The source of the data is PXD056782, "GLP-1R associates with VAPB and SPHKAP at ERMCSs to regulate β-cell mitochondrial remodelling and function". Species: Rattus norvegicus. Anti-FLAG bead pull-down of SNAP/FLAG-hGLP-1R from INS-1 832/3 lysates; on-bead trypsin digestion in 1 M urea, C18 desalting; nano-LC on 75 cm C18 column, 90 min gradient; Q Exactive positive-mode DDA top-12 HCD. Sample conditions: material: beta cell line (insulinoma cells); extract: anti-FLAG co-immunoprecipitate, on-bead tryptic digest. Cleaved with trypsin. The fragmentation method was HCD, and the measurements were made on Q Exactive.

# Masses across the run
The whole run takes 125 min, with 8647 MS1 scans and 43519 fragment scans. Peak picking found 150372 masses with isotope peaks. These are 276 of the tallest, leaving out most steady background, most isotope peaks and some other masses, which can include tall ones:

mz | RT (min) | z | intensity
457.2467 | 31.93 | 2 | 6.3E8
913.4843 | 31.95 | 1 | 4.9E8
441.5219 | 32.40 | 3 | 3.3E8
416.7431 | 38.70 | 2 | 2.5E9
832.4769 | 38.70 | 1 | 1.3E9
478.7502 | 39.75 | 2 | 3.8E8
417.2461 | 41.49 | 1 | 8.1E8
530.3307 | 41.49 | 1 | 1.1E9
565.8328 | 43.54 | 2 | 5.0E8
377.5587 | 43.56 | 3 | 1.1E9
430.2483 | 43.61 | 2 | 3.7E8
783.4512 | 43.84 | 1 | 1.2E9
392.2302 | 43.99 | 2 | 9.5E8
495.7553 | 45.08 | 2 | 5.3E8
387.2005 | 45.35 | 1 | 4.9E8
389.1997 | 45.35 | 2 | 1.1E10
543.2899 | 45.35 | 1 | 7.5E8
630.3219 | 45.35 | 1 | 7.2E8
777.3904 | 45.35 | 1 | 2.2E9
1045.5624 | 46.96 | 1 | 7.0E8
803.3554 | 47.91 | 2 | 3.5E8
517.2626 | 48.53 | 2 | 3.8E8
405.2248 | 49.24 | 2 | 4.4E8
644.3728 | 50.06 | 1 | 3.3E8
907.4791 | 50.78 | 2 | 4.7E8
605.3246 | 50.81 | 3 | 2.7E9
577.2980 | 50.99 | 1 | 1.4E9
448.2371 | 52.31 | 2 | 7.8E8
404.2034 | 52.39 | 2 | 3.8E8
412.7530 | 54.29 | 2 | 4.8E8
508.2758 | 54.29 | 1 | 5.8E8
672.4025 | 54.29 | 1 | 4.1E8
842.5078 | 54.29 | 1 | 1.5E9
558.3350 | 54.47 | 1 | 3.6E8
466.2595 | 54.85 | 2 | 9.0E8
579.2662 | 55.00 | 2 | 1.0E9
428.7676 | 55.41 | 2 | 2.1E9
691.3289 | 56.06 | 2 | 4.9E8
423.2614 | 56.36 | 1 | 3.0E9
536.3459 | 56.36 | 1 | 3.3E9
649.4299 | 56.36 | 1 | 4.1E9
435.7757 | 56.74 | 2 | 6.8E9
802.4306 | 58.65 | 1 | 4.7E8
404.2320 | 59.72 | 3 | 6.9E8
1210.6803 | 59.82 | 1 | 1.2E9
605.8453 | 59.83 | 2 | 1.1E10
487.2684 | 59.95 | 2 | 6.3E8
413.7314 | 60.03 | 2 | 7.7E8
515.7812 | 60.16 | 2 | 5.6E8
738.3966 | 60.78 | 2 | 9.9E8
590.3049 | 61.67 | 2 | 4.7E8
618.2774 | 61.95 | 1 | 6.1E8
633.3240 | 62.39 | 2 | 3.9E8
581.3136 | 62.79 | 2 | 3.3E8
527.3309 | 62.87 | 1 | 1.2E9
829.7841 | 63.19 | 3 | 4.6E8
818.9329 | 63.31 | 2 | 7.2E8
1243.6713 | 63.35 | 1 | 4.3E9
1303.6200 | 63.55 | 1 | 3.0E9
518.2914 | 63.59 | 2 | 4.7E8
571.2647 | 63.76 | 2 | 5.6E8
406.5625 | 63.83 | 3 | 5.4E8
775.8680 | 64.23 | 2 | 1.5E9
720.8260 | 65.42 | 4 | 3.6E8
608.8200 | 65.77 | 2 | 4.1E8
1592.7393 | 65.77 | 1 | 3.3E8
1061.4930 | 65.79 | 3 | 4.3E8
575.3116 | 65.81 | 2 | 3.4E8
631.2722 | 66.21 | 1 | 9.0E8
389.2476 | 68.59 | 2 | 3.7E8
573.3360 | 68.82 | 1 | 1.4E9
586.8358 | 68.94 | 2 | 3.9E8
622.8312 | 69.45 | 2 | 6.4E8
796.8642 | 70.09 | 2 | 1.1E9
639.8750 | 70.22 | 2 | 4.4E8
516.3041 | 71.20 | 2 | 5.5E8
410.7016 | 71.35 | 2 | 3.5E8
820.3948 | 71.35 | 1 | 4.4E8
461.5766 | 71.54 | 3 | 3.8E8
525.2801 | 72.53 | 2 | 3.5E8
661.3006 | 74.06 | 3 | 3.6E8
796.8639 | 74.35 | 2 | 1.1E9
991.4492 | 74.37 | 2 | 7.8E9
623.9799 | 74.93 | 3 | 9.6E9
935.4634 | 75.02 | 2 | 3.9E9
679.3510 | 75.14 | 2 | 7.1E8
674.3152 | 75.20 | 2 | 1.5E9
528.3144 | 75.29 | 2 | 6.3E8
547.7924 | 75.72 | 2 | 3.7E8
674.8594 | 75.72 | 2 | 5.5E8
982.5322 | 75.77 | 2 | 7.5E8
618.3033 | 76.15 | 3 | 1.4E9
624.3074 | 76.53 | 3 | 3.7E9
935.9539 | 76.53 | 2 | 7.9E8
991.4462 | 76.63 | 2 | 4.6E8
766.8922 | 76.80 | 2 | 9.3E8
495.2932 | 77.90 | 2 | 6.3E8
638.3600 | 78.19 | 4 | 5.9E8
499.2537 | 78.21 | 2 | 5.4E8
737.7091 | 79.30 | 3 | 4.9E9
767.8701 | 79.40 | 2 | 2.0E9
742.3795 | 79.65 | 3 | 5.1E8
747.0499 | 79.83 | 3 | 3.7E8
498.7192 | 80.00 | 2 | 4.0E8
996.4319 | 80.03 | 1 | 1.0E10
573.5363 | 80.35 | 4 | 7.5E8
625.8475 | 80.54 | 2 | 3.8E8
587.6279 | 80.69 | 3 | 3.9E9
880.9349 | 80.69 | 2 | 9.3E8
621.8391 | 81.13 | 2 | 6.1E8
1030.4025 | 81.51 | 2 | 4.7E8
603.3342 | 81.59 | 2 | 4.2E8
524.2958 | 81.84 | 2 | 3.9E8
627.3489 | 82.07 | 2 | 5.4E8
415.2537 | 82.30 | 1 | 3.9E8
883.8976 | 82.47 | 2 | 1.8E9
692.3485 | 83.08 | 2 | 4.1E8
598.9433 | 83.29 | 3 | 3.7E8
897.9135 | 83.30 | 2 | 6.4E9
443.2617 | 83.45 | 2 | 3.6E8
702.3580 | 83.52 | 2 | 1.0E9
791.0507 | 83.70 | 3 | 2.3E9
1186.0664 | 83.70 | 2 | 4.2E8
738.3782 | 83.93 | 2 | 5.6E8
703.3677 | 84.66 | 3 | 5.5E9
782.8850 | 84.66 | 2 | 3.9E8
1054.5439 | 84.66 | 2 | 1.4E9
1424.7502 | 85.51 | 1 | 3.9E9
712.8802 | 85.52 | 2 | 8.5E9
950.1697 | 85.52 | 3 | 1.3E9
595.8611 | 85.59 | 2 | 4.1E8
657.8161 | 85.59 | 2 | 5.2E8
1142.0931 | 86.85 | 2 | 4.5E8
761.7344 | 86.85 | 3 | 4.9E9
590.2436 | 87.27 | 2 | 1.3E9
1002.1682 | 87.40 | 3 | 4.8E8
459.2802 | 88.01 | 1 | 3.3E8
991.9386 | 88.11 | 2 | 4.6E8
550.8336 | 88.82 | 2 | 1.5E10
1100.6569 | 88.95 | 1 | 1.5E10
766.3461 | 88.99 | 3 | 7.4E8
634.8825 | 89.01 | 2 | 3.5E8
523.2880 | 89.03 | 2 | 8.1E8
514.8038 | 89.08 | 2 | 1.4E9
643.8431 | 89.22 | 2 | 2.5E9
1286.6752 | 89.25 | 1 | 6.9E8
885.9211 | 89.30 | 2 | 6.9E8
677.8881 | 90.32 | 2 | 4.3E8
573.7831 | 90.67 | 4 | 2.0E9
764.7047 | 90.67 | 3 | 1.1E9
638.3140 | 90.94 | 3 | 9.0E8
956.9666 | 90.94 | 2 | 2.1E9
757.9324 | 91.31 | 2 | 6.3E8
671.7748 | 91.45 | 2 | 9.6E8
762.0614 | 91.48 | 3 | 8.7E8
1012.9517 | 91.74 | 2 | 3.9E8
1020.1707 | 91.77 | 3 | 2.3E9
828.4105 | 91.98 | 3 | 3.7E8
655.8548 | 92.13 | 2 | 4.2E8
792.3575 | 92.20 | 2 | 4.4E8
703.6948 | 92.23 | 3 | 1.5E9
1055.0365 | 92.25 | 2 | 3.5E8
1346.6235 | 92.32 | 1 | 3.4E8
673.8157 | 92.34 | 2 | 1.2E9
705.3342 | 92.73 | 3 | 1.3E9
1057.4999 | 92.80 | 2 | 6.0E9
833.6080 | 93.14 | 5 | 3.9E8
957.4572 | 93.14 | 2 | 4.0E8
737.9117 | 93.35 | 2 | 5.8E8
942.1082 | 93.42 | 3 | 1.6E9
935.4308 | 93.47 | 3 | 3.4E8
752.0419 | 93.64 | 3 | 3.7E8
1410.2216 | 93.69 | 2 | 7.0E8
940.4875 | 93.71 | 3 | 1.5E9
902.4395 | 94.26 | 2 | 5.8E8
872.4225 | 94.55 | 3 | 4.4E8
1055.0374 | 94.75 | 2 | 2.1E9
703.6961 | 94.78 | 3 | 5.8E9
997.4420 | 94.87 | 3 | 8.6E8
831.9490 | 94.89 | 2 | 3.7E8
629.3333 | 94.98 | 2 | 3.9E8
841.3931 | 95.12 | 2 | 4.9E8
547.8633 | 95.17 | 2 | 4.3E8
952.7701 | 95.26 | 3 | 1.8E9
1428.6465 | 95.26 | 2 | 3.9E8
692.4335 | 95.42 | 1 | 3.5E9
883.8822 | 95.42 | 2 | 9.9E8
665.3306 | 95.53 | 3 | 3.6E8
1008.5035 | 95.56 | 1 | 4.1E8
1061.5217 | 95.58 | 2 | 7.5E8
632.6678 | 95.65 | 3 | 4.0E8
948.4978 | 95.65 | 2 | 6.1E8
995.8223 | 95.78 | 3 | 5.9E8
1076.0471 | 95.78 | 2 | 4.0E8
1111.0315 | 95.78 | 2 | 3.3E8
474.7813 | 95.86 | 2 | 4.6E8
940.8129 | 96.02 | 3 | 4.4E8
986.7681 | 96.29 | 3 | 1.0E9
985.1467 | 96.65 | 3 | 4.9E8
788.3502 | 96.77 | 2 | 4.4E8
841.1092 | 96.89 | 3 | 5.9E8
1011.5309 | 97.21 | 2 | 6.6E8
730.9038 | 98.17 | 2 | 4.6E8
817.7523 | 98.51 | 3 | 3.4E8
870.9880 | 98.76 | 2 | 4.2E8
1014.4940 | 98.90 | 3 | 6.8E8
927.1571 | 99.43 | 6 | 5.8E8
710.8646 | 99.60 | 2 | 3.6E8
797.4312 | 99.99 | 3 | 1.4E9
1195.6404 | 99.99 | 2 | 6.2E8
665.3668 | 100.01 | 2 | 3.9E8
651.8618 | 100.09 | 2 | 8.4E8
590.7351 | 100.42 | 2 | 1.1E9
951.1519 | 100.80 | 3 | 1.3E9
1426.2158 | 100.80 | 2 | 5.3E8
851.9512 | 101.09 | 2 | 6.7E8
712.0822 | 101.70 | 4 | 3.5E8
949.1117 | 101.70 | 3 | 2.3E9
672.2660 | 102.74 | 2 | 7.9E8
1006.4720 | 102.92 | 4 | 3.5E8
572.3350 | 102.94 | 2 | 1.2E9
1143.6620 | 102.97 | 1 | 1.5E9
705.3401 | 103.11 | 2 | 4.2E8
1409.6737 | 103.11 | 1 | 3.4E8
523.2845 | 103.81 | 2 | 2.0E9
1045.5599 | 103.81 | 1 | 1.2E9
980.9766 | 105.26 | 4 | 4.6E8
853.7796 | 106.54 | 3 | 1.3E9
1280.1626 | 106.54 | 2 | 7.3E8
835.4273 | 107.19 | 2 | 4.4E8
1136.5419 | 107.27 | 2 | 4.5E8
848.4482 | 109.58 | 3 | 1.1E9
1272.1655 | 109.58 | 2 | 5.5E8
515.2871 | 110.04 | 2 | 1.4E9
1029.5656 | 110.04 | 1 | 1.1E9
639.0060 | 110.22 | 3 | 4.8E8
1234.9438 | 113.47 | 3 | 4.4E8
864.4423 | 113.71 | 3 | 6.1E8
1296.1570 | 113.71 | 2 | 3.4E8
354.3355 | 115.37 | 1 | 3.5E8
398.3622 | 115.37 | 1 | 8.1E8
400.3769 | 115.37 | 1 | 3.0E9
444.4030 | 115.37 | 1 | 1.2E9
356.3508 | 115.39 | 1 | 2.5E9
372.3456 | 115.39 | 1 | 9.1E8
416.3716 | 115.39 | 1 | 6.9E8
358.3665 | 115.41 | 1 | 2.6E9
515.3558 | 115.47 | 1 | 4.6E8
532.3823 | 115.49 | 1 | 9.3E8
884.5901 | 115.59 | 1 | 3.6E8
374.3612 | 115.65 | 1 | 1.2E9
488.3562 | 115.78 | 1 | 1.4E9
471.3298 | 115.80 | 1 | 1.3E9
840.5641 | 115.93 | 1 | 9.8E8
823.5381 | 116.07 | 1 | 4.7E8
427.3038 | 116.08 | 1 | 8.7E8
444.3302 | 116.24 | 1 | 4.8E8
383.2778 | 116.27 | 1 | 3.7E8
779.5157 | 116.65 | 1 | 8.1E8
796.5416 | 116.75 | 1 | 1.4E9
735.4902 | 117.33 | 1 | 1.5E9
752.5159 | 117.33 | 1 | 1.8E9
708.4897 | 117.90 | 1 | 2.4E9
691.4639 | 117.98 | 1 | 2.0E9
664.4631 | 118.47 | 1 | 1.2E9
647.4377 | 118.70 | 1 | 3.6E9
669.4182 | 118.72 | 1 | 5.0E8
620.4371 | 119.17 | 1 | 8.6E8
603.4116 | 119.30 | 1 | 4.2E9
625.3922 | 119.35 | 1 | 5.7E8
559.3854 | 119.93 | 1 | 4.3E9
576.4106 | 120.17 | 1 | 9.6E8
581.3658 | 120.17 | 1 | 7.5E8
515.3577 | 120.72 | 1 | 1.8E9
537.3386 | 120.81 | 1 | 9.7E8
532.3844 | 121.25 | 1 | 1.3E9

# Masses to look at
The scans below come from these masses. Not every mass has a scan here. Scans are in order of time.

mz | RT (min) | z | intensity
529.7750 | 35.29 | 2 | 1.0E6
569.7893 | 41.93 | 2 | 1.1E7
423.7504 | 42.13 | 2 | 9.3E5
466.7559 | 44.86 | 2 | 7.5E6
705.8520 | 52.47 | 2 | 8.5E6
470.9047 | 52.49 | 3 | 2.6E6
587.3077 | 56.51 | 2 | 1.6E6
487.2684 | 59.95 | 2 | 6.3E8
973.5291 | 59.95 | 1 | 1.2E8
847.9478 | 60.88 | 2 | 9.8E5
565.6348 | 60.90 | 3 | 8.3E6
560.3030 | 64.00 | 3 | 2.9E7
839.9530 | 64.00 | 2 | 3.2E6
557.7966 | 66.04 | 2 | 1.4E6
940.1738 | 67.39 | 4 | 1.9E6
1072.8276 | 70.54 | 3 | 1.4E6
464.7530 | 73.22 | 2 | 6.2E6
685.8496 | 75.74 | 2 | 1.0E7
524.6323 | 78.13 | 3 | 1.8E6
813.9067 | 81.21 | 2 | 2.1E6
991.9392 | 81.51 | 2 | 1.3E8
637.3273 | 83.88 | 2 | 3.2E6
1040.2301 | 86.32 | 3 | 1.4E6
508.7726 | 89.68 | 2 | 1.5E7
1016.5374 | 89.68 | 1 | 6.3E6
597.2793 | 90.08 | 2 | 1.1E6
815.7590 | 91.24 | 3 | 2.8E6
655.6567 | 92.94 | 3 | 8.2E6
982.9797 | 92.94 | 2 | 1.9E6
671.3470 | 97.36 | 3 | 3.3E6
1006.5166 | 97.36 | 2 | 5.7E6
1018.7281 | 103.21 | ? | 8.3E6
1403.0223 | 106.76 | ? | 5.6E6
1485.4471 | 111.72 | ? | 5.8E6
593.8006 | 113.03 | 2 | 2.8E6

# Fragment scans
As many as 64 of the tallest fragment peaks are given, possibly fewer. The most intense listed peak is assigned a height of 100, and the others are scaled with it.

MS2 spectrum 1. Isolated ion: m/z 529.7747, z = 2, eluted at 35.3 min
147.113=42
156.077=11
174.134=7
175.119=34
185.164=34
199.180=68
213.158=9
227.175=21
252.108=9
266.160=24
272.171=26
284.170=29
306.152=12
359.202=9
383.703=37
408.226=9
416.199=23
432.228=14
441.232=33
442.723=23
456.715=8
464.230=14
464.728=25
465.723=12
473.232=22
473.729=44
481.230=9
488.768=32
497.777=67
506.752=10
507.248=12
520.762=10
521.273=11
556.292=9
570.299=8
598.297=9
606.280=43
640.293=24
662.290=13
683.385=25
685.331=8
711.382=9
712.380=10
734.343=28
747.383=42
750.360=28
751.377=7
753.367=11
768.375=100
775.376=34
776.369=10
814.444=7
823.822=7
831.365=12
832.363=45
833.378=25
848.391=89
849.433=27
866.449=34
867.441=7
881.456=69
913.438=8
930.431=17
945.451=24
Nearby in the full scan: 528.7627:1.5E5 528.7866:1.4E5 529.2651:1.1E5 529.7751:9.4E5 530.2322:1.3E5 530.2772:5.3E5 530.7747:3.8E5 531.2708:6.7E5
Candidates:
- ILM[+15.9949]EHIHK plus a sodium ion in place of a proton (+21.982 Da), site not determined (confidence 90%)
Assignments:
147.113 → y1+
199.180 → a2+
227.175 → b2+
266.160 → y2-H2O+
284.170 → y2+
441.232 → y7-CH4SO++
456.715 → b7++
464.230 → y7-H2O++
464.728 → y7-NH3++
473.232 → y7++
497.777 → prec-CH4SO++
520.762 → prec-H2O++
598.297 → b5-CH4SO+
662.290 → b5+
685.331 → y5+
711.382 → b6-CH4SO+
747.383 → a6+
768.375 → y6-CH4SO+
775.376 → b6+
832.363 → y6+
881.456 → y7-CH4SO+
945.451 → y7+

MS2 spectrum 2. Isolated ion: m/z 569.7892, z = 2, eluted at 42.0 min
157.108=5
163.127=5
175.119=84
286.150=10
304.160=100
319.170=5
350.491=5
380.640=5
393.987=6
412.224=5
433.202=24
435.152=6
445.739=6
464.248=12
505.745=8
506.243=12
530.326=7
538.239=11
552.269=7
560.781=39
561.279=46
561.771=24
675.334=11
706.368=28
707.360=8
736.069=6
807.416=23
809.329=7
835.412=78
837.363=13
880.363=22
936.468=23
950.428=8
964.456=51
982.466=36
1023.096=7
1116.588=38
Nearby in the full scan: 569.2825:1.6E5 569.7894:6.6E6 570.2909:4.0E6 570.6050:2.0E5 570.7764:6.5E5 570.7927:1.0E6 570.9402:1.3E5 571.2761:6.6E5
Candidates:
- KIAELEEER with a sodium ion in place of a proton (+21.982 Da) (unlocalised) (confidence 90%)
Assignments:
157.108 → y1-H2O+
175.119 → y1+
286.150 → y2-H2O+
304.160 → y2+
433.202 → y3+
464.248 → b4+
505.745 → y8++
560.781 → prec-H2O++
561.279 → prec-NH3++
675.334 → y5+
706.368 → b6+
807.416 → a7+
809.329 → y6-NH3+
835.412 → b7+
880.363 → y7-NH3+
964.456 → b8+

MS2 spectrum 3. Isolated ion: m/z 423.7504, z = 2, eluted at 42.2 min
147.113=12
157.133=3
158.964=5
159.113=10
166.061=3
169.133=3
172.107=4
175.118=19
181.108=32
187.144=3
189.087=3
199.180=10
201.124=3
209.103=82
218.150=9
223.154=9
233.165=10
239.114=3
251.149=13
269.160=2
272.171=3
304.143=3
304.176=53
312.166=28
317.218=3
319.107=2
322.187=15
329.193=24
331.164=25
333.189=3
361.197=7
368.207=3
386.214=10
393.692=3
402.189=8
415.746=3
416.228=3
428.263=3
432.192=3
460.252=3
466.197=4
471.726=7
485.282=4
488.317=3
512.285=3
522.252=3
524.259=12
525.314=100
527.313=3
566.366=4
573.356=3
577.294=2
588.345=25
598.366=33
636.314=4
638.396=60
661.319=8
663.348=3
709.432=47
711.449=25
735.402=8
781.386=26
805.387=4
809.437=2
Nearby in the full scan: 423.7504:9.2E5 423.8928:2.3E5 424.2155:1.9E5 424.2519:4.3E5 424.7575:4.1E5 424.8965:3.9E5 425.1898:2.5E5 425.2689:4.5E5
Candidates:
- HALPVPGR (confidence 99%)
Assignments:
175.118 → y1+
181.108 → a2+
209.103 → b2+
304.176 → b3-H2O+
312.166 → y3-NH3+
322.187 → b3+
329.193 → y3+
428.263 → y4+
525.314 → y5+
638.396 → y6+
709.432 → y7+

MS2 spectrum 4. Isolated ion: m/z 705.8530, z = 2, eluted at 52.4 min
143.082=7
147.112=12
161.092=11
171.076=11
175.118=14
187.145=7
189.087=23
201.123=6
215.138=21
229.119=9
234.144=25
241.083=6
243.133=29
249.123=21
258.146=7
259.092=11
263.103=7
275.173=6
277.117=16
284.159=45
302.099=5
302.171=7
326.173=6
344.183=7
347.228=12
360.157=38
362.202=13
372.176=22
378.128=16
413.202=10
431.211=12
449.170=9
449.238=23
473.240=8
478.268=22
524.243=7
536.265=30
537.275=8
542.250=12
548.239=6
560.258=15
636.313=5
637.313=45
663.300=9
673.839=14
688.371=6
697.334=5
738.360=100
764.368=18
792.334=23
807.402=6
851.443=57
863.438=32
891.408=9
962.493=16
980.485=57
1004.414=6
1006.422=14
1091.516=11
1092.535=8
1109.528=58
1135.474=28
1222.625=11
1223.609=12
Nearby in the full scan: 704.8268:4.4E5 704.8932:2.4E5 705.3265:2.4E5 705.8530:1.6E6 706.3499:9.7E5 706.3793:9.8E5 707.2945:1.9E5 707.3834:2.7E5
Candidates:
- STIEEITTSSSQK (confidence 99%)
Assignments:
147.112 → y1+
161.092 → a2+
171.076 → b2-H2O+
187.145 → int TI-CO
189.087 → b2+
215.138 → int TI
241.083 → int EE-H2O
243.133 → int IE
258.146 → y2-NH3+
259.092 → int EE
275.173 → y2+
284.159 → b3-H2O+
302.171 → b3+
326.173 → int TIE-H2O
344.183 → int TIE
362.202 → y3+
372.176 → int IEE
413.202 → b4-H2O+
431.211 → b4+
449.238 → y4+
536.265 → y5+
542.250 → b5-H2O+
560.258 → b5+
637.313 → y6+
697.334 → prec-NH3++
738.360 → y7+
851.443 → y8+
980.485 → y9+
1091.516 → y10-H2O+
1109.528 → y10+
1222.625 → y11+

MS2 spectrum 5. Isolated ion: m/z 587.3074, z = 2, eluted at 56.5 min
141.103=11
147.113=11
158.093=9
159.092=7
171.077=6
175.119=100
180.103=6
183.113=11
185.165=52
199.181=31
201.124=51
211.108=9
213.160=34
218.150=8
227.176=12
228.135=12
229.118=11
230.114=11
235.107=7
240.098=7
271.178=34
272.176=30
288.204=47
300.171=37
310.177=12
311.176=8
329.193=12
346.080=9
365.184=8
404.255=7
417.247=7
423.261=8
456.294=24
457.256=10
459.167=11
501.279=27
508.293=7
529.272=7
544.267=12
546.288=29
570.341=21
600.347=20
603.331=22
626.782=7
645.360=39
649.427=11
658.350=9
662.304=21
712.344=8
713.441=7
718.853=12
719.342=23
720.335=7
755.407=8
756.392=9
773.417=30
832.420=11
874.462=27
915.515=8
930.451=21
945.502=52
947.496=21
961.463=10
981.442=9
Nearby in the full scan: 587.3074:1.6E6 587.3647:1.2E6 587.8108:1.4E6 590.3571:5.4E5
Candidates:
- EVATQVEELR (confidence 99%)
Assignments:
158.093 → y1-NH3+
175.119 → y1+
201.124 → a2+
211.108 → b2-H2O+
228.135 → int QV
229.118 → b2+
230.114 → int TQ
271.178 → y2-NH3+
288.204 → y2+
417.247 → y3+
546.288 → y4+
645.360 → y5+
755.407 → y6-H2O+
756.392 → y6-NH3+
773.417 → y6+
874.462 → y7+
945.502 → y8+

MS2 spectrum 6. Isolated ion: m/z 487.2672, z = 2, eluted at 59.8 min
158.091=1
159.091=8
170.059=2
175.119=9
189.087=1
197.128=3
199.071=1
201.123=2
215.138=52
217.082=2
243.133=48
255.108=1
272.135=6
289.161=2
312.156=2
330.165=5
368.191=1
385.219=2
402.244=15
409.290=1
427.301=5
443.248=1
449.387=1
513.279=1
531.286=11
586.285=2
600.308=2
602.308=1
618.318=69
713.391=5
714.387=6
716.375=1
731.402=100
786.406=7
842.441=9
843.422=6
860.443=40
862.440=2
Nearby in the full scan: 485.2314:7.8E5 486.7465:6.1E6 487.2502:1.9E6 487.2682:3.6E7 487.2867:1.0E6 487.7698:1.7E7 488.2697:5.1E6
Candidates:
- IEISELNR (confidence 99%)
Assignments:
158.091 → y1-NH3+
175.119 → y1+
189.087 → int SE-CO
199.071 → int SE-H2O
201.123 → int IS
215.138 → a2+
217.082 → int SE
243.133 → b2+
272.135 → y2-NH3+
289.161 → y2+
312.156 → int EIS-H2O
330.165 → int EIS
385.219 → y3-NH3+
402.244 → y3+
443.248 → b4+
513.279 → y4-H2O+
531.286 → y4+
600.308 → y5-H2O+
618.318 → y5+
713.391 → y6-H2O+
731.402 → y6+
842.441 → y7-H2O+
843.422 → y7-NH3+
860.443 → y7+

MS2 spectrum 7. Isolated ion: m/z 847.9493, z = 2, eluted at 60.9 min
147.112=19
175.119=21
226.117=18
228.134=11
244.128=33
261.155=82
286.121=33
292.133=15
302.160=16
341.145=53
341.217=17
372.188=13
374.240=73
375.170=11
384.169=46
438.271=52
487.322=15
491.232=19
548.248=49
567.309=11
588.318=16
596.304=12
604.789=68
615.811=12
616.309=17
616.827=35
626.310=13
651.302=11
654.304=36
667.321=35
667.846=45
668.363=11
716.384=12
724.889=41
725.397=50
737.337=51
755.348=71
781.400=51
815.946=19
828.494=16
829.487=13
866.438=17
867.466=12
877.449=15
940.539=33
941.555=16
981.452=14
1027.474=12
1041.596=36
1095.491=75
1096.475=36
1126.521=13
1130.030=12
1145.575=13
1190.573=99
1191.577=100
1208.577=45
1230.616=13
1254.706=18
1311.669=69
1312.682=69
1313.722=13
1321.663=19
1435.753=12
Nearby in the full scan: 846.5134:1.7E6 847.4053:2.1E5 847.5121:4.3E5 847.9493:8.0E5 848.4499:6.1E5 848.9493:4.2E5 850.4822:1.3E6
Candidates:
- M[+15.9949]VHGNVTPENIILNK (confidence 98%)
Assignments:
147.112 → y1+
228.134 → int NI
244.128 → y2-NH3+
261.155 → y2+
341.145 → int PEN
341.217 → int NII
372.188 → int GNVT
374.240 → y3+
384.169 → b3+
487.322 → y4+
491.232 → b9++
548.248 → b10++
604.789 → b11++
626.310 → a6+
654.304 → b6+
716.384 → y13-NH3++
724.889 → y13++
725.397 → y13++ iso1
737.337 → b7-H2O+
755.348 → b7+
815.946 → prec-CH4SO++
940.539 → y8+
981.452 → b9+
1041.596 → y9+
1095.491 → b10+
1190.573 → b11-H2O+
1191.577 → b11-H2O+ iso1
1208.577 → b11+
1254.706 → y11+
1321.663 → b12+

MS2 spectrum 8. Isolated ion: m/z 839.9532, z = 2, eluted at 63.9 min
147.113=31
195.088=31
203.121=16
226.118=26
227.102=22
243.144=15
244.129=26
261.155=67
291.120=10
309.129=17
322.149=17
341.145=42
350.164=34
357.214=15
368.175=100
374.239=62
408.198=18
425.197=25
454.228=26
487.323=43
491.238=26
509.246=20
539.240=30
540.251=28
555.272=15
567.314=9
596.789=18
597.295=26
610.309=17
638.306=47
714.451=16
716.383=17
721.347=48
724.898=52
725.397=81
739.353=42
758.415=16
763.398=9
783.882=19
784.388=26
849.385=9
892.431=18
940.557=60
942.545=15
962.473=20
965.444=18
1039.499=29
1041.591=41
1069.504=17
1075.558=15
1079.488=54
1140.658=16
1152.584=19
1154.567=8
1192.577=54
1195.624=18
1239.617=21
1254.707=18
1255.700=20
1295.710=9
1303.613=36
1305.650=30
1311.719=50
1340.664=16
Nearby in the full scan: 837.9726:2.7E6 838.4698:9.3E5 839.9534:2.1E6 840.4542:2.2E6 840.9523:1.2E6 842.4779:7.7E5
Relative to scan 7, the neutral mass is about 15.99 Da lighter. The peaks in common include that scan's y1+, y2+, y3+, y4+, y8+, y9+, y11+ and y13++. Shifted by that mass: scan 7's b3+ to 368.175, b6+ to 638.306, b7+ to 739.353, b9+ to 965.444, b10+ to 1079.488.
Candidates:
- MVHGNVTPENIILNK (confidence 99%)
Assignments:
147.113 → y1+
195.088 → int HG
203.121 → a2+
227.102 → int PE
243.144 → y2-H2O+
244.129 → y2-NH3+
261.155 → y2+
309.129 → int HGN
341.145 → int PEN
350.164 → b3-H2O+
357.214 → y3-NH3+
368.175 → b3+
374.239 → y3+
408.198 → int VHGN
425.197 → b4+
454.228 → int PENI
487.323 → y4+
539.240 → b5+
540.251 → b10++
567.314 → int PENII
596.789 → b11++
597.295 → b11++ iso1
610.309 → a6+
638.306 → b6+
714.451 → y6+
716.383 → y13-NH3++
721.347 → b7-H2O+
724.898 → y13++
725.397 → y13++ iso1
739.353 → b7+
940.557 → y8+
965.444 → b9+
1041.591 → y9+
1079.488 → b10+
1140.658 → y10+
1192.577 → b11+
1254.707 → y11+
1255.700 → y11+ iso1
1305.650 → b12+
1311.719 → y12+

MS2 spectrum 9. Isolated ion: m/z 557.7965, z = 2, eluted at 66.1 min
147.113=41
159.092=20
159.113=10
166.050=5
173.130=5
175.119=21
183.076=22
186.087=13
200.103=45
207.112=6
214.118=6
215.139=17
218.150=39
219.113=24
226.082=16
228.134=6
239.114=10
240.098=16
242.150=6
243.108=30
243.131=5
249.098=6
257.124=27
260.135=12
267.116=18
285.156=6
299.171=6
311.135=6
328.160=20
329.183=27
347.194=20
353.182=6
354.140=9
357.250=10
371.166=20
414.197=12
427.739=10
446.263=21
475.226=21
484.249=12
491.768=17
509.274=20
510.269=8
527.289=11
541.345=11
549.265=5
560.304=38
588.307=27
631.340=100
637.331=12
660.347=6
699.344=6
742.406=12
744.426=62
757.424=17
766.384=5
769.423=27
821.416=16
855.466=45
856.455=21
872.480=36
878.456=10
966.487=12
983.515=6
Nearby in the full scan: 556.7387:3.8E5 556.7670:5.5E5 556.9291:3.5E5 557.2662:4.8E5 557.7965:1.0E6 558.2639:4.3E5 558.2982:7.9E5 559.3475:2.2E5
Candidates:
- [+43.0058]-AQQLANVEAK (confidence 85%)
- another sequence or form (confidence 15%)
Assignments:
147.113 → y1+
186.087 → int AN
214.118 → int NV
218.150 → y2+
226.082 → b2-NH3+
242.150 → int QL
243.108 → b2+
257.124 → int QQ
285.156 → int ANV
299.171 → int LAN
329.183 → y3-H2O+
347.194 → y3+
354.140 → b3-NH3+
371.166 → b3+
414.197 → int ANVE
427.739 → y8-H2O++
446.263 → y4+
484.249 → b4+
491.768 → y9-H2O++
560.304 → y5+
631.340 → y6+
744.426 → y7+
855.466 → y8-NH3+
872.480 → y8+
983.515 → y9-NH3+

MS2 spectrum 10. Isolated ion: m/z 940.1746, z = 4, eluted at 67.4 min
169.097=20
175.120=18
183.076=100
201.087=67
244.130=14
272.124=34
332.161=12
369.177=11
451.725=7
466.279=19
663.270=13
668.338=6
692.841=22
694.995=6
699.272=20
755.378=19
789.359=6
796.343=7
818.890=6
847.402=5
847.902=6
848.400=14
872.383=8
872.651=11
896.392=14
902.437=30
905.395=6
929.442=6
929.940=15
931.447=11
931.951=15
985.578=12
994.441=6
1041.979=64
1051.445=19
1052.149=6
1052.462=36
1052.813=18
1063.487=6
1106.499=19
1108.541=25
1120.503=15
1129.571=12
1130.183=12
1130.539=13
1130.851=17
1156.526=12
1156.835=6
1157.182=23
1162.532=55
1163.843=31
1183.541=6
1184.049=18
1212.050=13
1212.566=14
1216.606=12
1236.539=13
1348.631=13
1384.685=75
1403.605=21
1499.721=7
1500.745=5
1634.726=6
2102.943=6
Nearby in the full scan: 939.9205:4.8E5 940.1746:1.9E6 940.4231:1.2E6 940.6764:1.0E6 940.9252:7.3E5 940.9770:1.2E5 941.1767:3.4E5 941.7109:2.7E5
Candidates: unidentified

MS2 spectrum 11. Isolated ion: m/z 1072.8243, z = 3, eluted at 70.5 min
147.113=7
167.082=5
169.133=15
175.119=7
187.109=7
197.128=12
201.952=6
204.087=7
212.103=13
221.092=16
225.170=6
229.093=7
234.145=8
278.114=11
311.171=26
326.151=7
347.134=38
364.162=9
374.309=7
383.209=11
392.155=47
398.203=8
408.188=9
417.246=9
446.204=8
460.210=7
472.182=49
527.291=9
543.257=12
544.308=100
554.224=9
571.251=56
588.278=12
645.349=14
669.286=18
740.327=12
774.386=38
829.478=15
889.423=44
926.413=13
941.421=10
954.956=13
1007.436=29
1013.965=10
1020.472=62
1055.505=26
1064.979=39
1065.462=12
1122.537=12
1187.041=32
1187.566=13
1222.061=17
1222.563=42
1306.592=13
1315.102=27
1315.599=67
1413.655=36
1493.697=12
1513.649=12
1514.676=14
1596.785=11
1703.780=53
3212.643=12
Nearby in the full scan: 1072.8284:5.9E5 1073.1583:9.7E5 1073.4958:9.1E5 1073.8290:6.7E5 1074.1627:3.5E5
Candidates:
- YGGNPVWASASTHNAPNGSSQIMDETPNVSK (confidence 90%)
Assignments:
147.113 → y1+
169.133 → int PV-CO
187.109 → int VS
197.128 → int PV
212.103 → int NP
221.092 → b2+
229.093 → int GGN
234.145 → y2+
278.114 → b3+
311.171 → int NPV
364.162 → a4+
383.209 → int PVW
392.155 → b4+
398.203 → int PNVS
472.182 → b5-NH3+
527.291 → y5-NH3+
544.308 → y5+
571.251 → b6-NH3+
588.278 → b6+
645.349 → y6+
774.386 → y7+
889.423 → y8+
926.413 → b19-NH3++
1020.472 → y9+
1222.061 → b24++
1222.563 → b24++ iso1
1306.592 → y25-NH3++
1315.102 → y25++
1315.599 → y25++ iso1
1703.780 → y16+

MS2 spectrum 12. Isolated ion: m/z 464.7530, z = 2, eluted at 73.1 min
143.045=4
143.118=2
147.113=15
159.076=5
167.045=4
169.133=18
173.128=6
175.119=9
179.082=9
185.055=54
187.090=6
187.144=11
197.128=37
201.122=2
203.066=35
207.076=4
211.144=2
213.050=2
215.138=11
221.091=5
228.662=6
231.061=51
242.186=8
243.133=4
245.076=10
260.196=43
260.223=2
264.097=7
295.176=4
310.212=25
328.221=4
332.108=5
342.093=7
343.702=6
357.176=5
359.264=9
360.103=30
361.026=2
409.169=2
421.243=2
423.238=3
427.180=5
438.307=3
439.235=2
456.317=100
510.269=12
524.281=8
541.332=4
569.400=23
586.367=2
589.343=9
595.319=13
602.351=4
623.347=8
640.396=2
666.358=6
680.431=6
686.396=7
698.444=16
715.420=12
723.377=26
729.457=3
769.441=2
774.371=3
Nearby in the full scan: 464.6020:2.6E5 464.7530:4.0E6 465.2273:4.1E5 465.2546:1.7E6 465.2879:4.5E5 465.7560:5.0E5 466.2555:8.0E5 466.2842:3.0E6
Candidates:
- DDEIPVLK (confidence 99%)
Assignments:
147.113 → y1+
169.133 → int PV-CO
197.128 → int PV
203.066 → a2+
211.144 → int IP
213.050 → b2-H2O+
215.138 → int EI-CO
228.662 → y4++
231.061 → b2+
242.186 → y2-H2O+
243.133 → int EI
245.076 → int DE
260.196 → y2+
310.212 → int IPV
332.108 → a3+
342.093 → b3-H2O+
359.264 → y3+
360.103 → b3+
438.307 → y4-H2O+
456.317 → y4+
569.400 → y5+
680.431 → y6-H2O+
698.444 → y6+

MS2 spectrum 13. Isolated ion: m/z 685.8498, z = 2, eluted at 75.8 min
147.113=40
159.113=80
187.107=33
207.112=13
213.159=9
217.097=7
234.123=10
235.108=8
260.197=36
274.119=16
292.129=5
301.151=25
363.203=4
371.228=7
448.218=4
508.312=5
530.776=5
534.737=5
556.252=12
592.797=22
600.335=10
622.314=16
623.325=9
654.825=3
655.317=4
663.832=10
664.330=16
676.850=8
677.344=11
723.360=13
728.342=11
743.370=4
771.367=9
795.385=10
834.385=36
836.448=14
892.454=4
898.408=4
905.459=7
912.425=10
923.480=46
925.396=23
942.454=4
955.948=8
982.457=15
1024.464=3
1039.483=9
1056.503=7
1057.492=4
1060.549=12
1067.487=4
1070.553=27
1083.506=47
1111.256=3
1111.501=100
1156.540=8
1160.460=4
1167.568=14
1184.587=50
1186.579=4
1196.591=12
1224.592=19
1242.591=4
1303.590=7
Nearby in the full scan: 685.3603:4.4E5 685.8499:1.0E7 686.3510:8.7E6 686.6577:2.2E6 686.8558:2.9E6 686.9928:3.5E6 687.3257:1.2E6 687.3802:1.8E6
Candidates: no confident match

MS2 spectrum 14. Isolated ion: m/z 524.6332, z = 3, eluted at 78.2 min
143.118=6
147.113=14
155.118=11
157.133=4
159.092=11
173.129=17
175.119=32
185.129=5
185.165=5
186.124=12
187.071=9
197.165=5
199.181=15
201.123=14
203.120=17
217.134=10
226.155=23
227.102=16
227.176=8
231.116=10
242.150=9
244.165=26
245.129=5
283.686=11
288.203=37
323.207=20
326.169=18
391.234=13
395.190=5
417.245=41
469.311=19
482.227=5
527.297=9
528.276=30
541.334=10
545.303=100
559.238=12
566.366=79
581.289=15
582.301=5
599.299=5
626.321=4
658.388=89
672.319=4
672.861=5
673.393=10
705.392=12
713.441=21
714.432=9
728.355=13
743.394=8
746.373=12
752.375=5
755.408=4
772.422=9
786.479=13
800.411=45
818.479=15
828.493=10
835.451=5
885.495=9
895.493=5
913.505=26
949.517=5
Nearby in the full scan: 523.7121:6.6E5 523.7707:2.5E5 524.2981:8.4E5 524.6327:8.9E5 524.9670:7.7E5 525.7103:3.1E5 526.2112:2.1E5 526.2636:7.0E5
Candidates:
- KILADSDGLLQELR selected as M+1 (confidence 99%)
Assignments:
157.133 → int LA-CO
175.119 → y1+
185.129 → int LA
187.071 → int AD
199.181 → int IL-CO
227.176 → int IL
242.150 → int LQ
288.203 → y2+
417.245 → y3+
527.297 → y4-H2O+
528.276 → y4-NH3+
541.334 → b5+
545.303 → y4+
658.388 → y5+
743.394 → b7+
772.422 → a8+
800.411 → b8+
828.493 → y7+
895.493 → b9-H2O+
913.505 → b9+

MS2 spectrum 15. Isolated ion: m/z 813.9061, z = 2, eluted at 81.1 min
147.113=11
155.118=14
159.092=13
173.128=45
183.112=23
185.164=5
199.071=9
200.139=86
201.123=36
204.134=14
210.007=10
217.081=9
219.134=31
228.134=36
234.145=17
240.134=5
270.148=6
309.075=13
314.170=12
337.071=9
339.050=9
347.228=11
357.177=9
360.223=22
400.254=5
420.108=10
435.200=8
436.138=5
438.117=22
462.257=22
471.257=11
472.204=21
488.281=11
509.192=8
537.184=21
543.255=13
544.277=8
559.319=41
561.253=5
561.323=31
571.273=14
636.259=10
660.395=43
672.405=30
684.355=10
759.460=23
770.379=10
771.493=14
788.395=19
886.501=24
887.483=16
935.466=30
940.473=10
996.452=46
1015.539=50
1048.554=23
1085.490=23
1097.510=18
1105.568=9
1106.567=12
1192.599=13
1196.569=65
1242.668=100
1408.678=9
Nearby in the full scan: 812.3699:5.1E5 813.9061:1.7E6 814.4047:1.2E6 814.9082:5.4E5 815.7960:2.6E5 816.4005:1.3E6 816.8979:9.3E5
Candidates:
- KATVQMEFLGSSETV (confidence 98%)
Assignments:
183.112 → b2-NH3+
200.139 → b2+
201.123 → y2-H2O+
219.134 → y2+
400.254 → b4+
561.253 → y6-H2O+
770.379 → b7-H2O+
788.395 → b7+
935.466 → b8+
1048.554 → b9+
1105.568 → b10+
1106.567 → b10+ iso1
1192.599 → b11+
1408.678 → b13+

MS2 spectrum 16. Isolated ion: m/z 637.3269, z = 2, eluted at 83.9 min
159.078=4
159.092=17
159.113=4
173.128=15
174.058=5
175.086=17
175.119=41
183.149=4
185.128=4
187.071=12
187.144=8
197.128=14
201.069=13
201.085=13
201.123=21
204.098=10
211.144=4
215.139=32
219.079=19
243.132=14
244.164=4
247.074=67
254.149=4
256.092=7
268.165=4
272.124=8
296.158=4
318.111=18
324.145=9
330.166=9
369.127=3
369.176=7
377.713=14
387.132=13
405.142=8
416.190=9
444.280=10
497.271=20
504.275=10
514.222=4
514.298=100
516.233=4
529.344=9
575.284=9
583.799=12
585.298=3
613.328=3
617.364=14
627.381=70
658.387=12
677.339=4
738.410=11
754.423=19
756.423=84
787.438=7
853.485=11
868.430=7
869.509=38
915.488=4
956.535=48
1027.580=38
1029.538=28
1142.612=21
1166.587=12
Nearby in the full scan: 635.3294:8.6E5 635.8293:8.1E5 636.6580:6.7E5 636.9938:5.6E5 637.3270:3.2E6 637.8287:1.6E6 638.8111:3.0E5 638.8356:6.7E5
Candidates:
- MDASLEIPLER (confidence 99%)
Assignments:
159.078 → int AS
173.128 → int SL-CO
175.119 → y1+
183.149 → int IP-CO
187.071 → int DA
201.123 → int SL
211.144 → int IP
215.139 → int LE-CO
219.079 → a2+
243.132 → int LE
247.074 → b2+
318.111 → b3+
330.166 → int SLE
387.132 → b4-H2O+
405.142 → b4+
497.271 → y4-NH3+
514.298 → y4+
627.381 → y5+
738.410 → y6-H2O+
756.423 → y6+
869.509 → y7+
956.535 → y8+
1027.580 → y9+
1142.612 → y10+

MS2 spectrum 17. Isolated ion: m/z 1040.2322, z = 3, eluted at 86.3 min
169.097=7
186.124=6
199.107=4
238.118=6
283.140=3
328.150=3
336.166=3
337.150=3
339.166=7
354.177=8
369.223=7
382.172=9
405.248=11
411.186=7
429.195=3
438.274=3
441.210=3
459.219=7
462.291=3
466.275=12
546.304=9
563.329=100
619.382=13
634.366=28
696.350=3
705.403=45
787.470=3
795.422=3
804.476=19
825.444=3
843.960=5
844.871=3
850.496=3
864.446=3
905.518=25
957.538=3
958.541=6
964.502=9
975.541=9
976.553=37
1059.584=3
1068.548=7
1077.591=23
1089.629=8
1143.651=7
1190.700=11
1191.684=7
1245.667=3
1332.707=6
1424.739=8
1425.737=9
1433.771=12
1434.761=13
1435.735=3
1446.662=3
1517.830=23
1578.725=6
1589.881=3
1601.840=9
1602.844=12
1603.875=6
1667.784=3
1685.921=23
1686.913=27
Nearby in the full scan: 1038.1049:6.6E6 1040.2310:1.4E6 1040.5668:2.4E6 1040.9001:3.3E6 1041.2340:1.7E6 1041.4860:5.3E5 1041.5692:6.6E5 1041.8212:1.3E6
Candidates:
- GTDGKPPPLTLPASTPAPTETLATVAAPPPPR (confidence 99%)
Assignments:
169.097 → int PA
186.124 → int GK
199.107 → int TP
328.150 → int PTE
369.223 → y3+
405.248 → int PPPL
429.195 → int PTET
441.210 → b5-H2O+
459.219 → b5+
466.275 → y4+
546.304 → y5-NH3+
563.329 → y5+
619.382 → int PPPLTL
634.366 → y6+
705.403 → y7+
804.476 → y8+
905.518 → y9+
958.541 → y10-H2O+
964.502 → b10+
976.553 → y10+
1059.584 → b11-H2O+
1077.591 → b11+
1089.629 → y11+
1190.700 → y12+
1245.667 → b13+
1332.707 → b14+
1433.771 → b15+
1517.830 → y15+
1601.840 → b17+
1602.844 → b17+ iso1
1685.921 → y17+
1686.913 → y17+ iso1

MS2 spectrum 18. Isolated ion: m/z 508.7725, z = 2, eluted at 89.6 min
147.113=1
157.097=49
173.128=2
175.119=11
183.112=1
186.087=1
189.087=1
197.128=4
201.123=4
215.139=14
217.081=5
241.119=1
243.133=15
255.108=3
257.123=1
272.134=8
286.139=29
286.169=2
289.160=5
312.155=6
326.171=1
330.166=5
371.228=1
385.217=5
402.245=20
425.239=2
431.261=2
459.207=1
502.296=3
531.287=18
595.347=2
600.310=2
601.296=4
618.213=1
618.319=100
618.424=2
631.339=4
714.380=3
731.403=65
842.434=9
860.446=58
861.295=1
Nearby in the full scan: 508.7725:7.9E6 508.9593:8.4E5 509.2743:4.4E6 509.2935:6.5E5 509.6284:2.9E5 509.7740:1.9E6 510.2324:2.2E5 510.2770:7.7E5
Relative to scan 6, the neutral mass is about 43.01 Da heavier. The peaks in common include that scan's y1+, y2+, y3+, y4+, y5+, y6+ and y7+. Moved by the same mass: that scan's b2+ to 286.139.
Candidates:
- [+43.0058]-IEISELNR (confidence 90%)
Assignments:
157.097 → b1+
173.128 → int IS-CO
175.119 → y1+
183.112 → int IS-H2O
189.087 → int SE-CO
201.123 → int IS
215.139 → int EI-CO
217.081 → int SE
243.133 → int EI
272.134 → y2-NH3+
286.139 → b2+
289.160 → y2+
312.155 → int EIS-H2O
330.166 → int EIS
371.228 → a3+
385.217 → y3-NH3+
402.245 → y3+
459.207 → int EISE
531.287 → y4+
600.310 → y5-H2O+
601.296 → y5-NH3+
618.319 → y5+
714.380 → y6-NH3+
731.403 → y6+
860.446 → y7+

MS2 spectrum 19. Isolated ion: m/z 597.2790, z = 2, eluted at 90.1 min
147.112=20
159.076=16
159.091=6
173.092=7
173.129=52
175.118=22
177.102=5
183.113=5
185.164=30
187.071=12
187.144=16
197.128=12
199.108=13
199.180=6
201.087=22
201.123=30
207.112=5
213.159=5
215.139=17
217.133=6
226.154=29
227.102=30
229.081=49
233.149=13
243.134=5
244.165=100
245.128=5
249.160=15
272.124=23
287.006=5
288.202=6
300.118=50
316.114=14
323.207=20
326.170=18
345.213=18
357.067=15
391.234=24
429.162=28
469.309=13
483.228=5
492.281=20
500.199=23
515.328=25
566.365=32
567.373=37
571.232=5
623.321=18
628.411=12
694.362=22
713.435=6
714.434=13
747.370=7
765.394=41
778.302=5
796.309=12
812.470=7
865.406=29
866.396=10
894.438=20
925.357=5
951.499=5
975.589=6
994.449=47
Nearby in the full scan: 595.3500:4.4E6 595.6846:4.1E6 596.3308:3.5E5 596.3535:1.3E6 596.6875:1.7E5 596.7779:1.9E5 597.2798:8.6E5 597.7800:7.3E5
Candidates:
- [+42.0106]-ADAEAAMTFPK (confidence 99%)
Assignments:
147.112 → y1+
201.087 → a2+
226.154 → y2-H2O+
229.081 → b2+
244.165 → y2+
272.124 → a3+
300.118 → b3+
316.114 → int DAE
391.234 → y3+
429.162 → b4+
492.281 → y4+
500.199 → b5+
571.232 → b6+
623.321 → y5+
694.362 → y6+
765.394 → y7+
894.438 → y8+

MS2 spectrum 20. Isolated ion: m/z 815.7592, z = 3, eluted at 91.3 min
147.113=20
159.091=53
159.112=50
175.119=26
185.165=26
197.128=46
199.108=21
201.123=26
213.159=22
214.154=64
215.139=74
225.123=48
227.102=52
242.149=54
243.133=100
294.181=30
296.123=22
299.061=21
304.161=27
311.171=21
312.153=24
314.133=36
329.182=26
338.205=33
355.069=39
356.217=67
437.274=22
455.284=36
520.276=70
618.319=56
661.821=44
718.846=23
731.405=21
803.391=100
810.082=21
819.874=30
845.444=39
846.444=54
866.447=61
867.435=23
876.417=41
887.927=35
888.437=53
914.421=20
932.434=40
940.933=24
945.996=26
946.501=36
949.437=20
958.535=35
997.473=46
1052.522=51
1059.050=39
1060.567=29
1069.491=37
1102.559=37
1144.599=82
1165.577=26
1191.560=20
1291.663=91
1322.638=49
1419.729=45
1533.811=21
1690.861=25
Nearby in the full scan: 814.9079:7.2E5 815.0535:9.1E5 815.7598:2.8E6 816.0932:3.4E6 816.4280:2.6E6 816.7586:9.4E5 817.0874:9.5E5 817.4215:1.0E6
Candidates:
- QLSPESLGTLQFGELNLGKEER (confidence 95%)
Assignments:
175.119 → y1+
214.154 → a2+
225.123 → b2-NH3+
242.149 → b2+
296.123 → int SPE-H2O
304.161 → y2+
311.171 → b3-H2O+
312.153 → b3-NH3+
314.133 → int SPE
329.182 → b3+
618.319 → y5+
731.405 → y6+
810.082 → prec-NH3+++
845.444 → y7+
945.996 → y17++
946.501 → y17++ iso1
958.535 → y8+
1059.050 → y19++
1102.559 → y20++
1144.599 → y10+
1291.663 → y11+
1419.729 → y12+
1690.861 → y15+

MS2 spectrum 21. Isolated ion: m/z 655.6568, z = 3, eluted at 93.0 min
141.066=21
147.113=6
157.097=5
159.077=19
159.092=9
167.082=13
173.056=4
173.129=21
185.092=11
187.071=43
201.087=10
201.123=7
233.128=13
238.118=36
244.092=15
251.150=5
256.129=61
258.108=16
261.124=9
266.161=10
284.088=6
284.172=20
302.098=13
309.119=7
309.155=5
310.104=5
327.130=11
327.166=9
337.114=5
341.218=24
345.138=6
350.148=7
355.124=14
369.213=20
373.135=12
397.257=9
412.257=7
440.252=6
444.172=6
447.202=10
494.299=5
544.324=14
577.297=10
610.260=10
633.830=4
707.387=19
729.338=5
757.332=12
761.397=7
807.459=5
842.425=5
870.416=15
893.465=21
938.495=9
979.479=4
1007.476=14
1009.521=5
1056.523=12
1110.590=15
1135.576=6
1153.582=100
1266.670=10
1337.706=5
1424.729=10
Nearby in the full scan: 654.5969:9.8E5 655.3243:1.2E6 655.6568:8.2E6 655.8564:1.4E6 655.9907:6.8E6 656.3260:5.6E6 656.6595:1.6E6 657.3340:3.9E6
Candidates:
- ADGEAPSALPYWYFLHK (confidence 99%)
Assignments:
147.113 → y1+
157.097 → int PS-CO
159.077 → a2+
159.092 → W immonium
167.082 → int PS-H2O
173.056 → int DG
185.092 → int PS
187.071 → b2+
201.087 → int EA
233.128 → int PY-CO
238.118 → int APS-H2O
244.092 → b3+
251.150 → int LH
256.129 → int APS
258.108 → int GEA
261.124 → int PY
266.161 → y2-H2O+
284.088 → int DGE-H2O
284.172 → y2+
302.098 → int DGE
327.166 → int APSA
345.138 → a4+
350.148 → int YW
355.124 → b4-H2O+
369.213 → int PSAL
373.135 → b4+
397.257 → y3+
444.172 → b5+
447.202 → int PYW
544.324 → y4+
577.297 → y8++
633.830 → y9++
707.387 → y5+
757.332 → int PYWYF
761.397 → y12++
870.416 → int PYWYFL
893.465 → y6+
1056.523 → y7+
1153.582 → y8+
1266.670 → y9+
1337.706 → y10+
1424.729 → y11+

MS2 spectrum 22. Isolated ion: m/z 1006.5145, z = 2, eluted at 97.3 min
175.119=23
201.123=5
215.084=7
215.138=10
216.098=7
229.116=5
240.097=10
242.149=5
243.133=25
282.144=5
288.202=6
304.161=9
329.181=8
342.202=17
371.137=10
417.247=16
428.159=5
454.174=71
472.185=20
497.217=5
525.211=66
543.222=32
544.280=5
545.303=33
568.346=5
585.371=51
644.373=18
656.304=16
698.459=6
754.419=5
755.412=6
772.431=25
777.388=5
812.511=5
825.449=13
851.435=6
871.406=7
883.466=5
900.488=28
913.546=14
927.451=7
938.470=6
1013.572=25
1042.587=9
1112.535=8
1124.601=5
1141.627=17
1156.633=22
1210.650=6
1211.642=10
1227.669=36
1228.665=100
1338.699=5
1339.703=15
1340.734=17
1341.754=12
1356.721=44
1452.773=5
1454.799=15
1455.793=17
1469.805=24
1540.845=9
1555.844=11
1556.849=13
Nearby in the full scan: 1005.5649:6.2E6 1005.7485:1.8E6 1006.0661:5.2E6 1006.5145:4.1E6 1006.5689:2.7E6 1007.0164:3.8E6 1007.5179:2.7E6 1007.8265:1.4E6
Candidates:
- [-17.0265]-QQMTALQSQLQQVQLER (confidence 99%)
Assignments:
175.119 → y1+
216.098 → int QS
240.097 → b2+
242.149 → int LQ
304.161 → y2+
329.181 → int LQS
371.137 → b3+
417.247 → y3+
454.174 → b4-H2O+
472.185 → b4+
525.211 → b5-H2O+
543.222 → b5+
545.303 → y4+
644.373 → y5+
656.304 → b6+
754.419 → y6-H2O+
772.431 → y6+
883.466 → y7-NH3+
900.488 → y7+
1013.572 → y8+
1112.535 → b10+
1124.601 → y9-NH3+
1141.627 → y9+
1210.650 → y10-H2O+
1211.642 → y10-NH3+
1228.665 → y10+
1338.699 → y11-H2O+
1339.703 → y11-NH3+
1356.721 → y11+
1452.773 → y12-NH3+
1469.805 → y12+
1540.845 → y13+
Probably co-isolated: LEVLTNLANETNIPTVLR, charge 2, m/z 1005.57; its peaks: b2+ 243.133, y2+ 288.202, b3+ 342.202, y5+ 585.371, y6+ 698.459, y8+ 913.546, y9+ 1042.587, y10+ 1156.633, y11+ 1227.669, y13+ 1454.799, y14+ 1555.844

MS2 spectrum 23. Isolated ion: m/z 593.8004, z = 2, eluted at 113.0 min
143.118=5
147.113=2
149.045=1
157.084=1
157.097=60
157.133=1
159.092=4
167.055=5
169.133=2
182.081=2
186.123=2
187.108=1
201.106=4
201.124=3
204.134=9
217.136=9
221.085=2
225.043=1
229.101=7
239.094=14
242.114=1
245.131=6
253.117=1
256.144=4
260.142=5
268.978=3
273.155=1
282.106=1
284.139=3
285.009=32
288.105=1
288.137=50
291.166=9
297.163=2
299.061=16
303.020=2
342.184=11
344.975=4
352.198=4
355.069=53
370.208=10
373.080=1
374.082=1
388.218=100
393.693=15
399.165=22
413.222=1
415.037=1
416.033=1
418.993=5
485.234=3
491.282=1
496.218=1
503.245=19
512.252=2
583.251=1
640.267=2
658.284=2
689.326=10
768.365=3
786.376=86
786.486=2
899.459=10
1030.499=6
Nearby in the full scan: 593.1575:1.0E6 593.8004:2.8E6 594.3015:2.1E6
Candidates:
- [+43.0058]-IMLPWDPSGK (confidence 90%)
Assignments:
147.113 → y1+
157.097 → b1+
159.092 → W immonium
186.123 → y2-H2O+
187.108 → y2-NH3+
204.134 → y2+
217.136 → int ML-CO
242.114 → int PSG
245.131 → int ML
256.144 → int PW-CO
260.142 → a2+
273.155 → y3-H2O+
284.139 → int PW
288.137 → b2+
291.166 → y3+
342.184 → int MLP
370.208 → y4-H2O+
388.218 → y4+
393.693 → y7++
399.165 → int PWD
485.234 → y5-H2O+
496.218 → int PWDP
503.245 → y5+
512.252 → int LPWD
583.251 → int PWDPS
640.267 → int PWDPSG
689.326 → y6+
768.365 → y7-H2O+
786.376 → y7+
899.459 → y8+
1030.499 → y9+

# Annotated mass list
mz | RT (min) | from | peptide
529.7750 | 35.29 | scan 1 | ILM[+15.9949]EHIHK with a sodium ion in place of a proton (+21.982 Da) (unlocalised)
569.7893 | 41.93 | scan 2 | KIAELEEER plus a sodium ion in place of a proton (+21.982 Da), site not determined
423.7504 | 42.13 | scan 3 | HALPVPGR
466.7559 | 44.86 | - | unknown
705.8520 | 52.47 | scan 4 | STIEEITTSSSQK
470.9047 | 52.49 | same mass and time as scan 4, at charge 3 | STIEEITTSSSQK
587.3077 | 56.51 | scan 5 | EVATQVEELR
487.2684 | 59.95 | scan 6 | IEISELNR
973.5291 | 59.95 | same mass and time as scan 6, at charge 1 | IEISELNR
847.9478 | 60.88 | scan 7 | M[+15.9949]VHGNVTPENIILNK
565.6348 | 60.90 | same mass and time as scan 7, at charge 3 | M[+15.9949]VHGNVTPENIILNK
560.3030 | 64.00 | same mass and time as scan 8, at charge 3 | MVHGNVTPENIILNK
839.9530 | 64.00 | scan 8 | MVHGNVTPENIILNK
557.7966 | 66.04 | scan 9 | [+43.0058]-AQQLANVEAK
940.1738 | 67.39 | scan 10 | unknown
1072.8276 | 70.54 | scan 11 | YGGNPVWASASTHNAPNGSSQIMDETPNVSK
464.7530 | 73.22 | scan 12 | DDEIPVLK
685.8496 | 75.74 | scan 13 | unknown
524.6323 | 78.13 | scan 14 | KILADSDGLLQELR selected as M+1
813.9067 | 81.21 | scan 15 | KATVQMEFLGSSETV
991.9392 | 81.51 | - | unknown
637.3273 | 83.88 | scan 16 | MDASLEIPLER
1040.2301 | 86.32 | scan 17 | GTDGKPPPLTLPASTPAPTETLATVAAPPPPR
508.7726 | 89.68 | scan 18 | [+43.0058]-IEISELNR
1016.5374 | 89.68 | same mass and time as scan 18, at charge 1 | [+43.0058]-IEISELNR
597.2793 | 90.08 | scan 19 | [+42.0106]-ADAEAAMTFPK
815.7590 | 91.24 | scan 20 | QLSPESLGTLQFGELNLGKEER
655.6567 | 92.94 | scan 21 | ADGEAPSALPYWYFLHK
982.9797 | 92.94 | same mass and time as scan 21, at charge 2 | ADGEAPSALPYWYFLHK
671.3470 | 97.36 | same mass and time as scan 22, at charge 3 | [-17.0265]-QQMTALQSQLQQVQLER
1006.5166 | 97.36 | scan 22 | [-17.0265]-QQMTALQSQLQQVQLER
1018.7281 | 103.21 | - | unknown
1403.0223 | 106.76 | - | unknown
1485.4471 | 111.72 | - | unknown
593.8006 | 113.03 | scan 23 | [+43.0058]-IMLPWDPSGK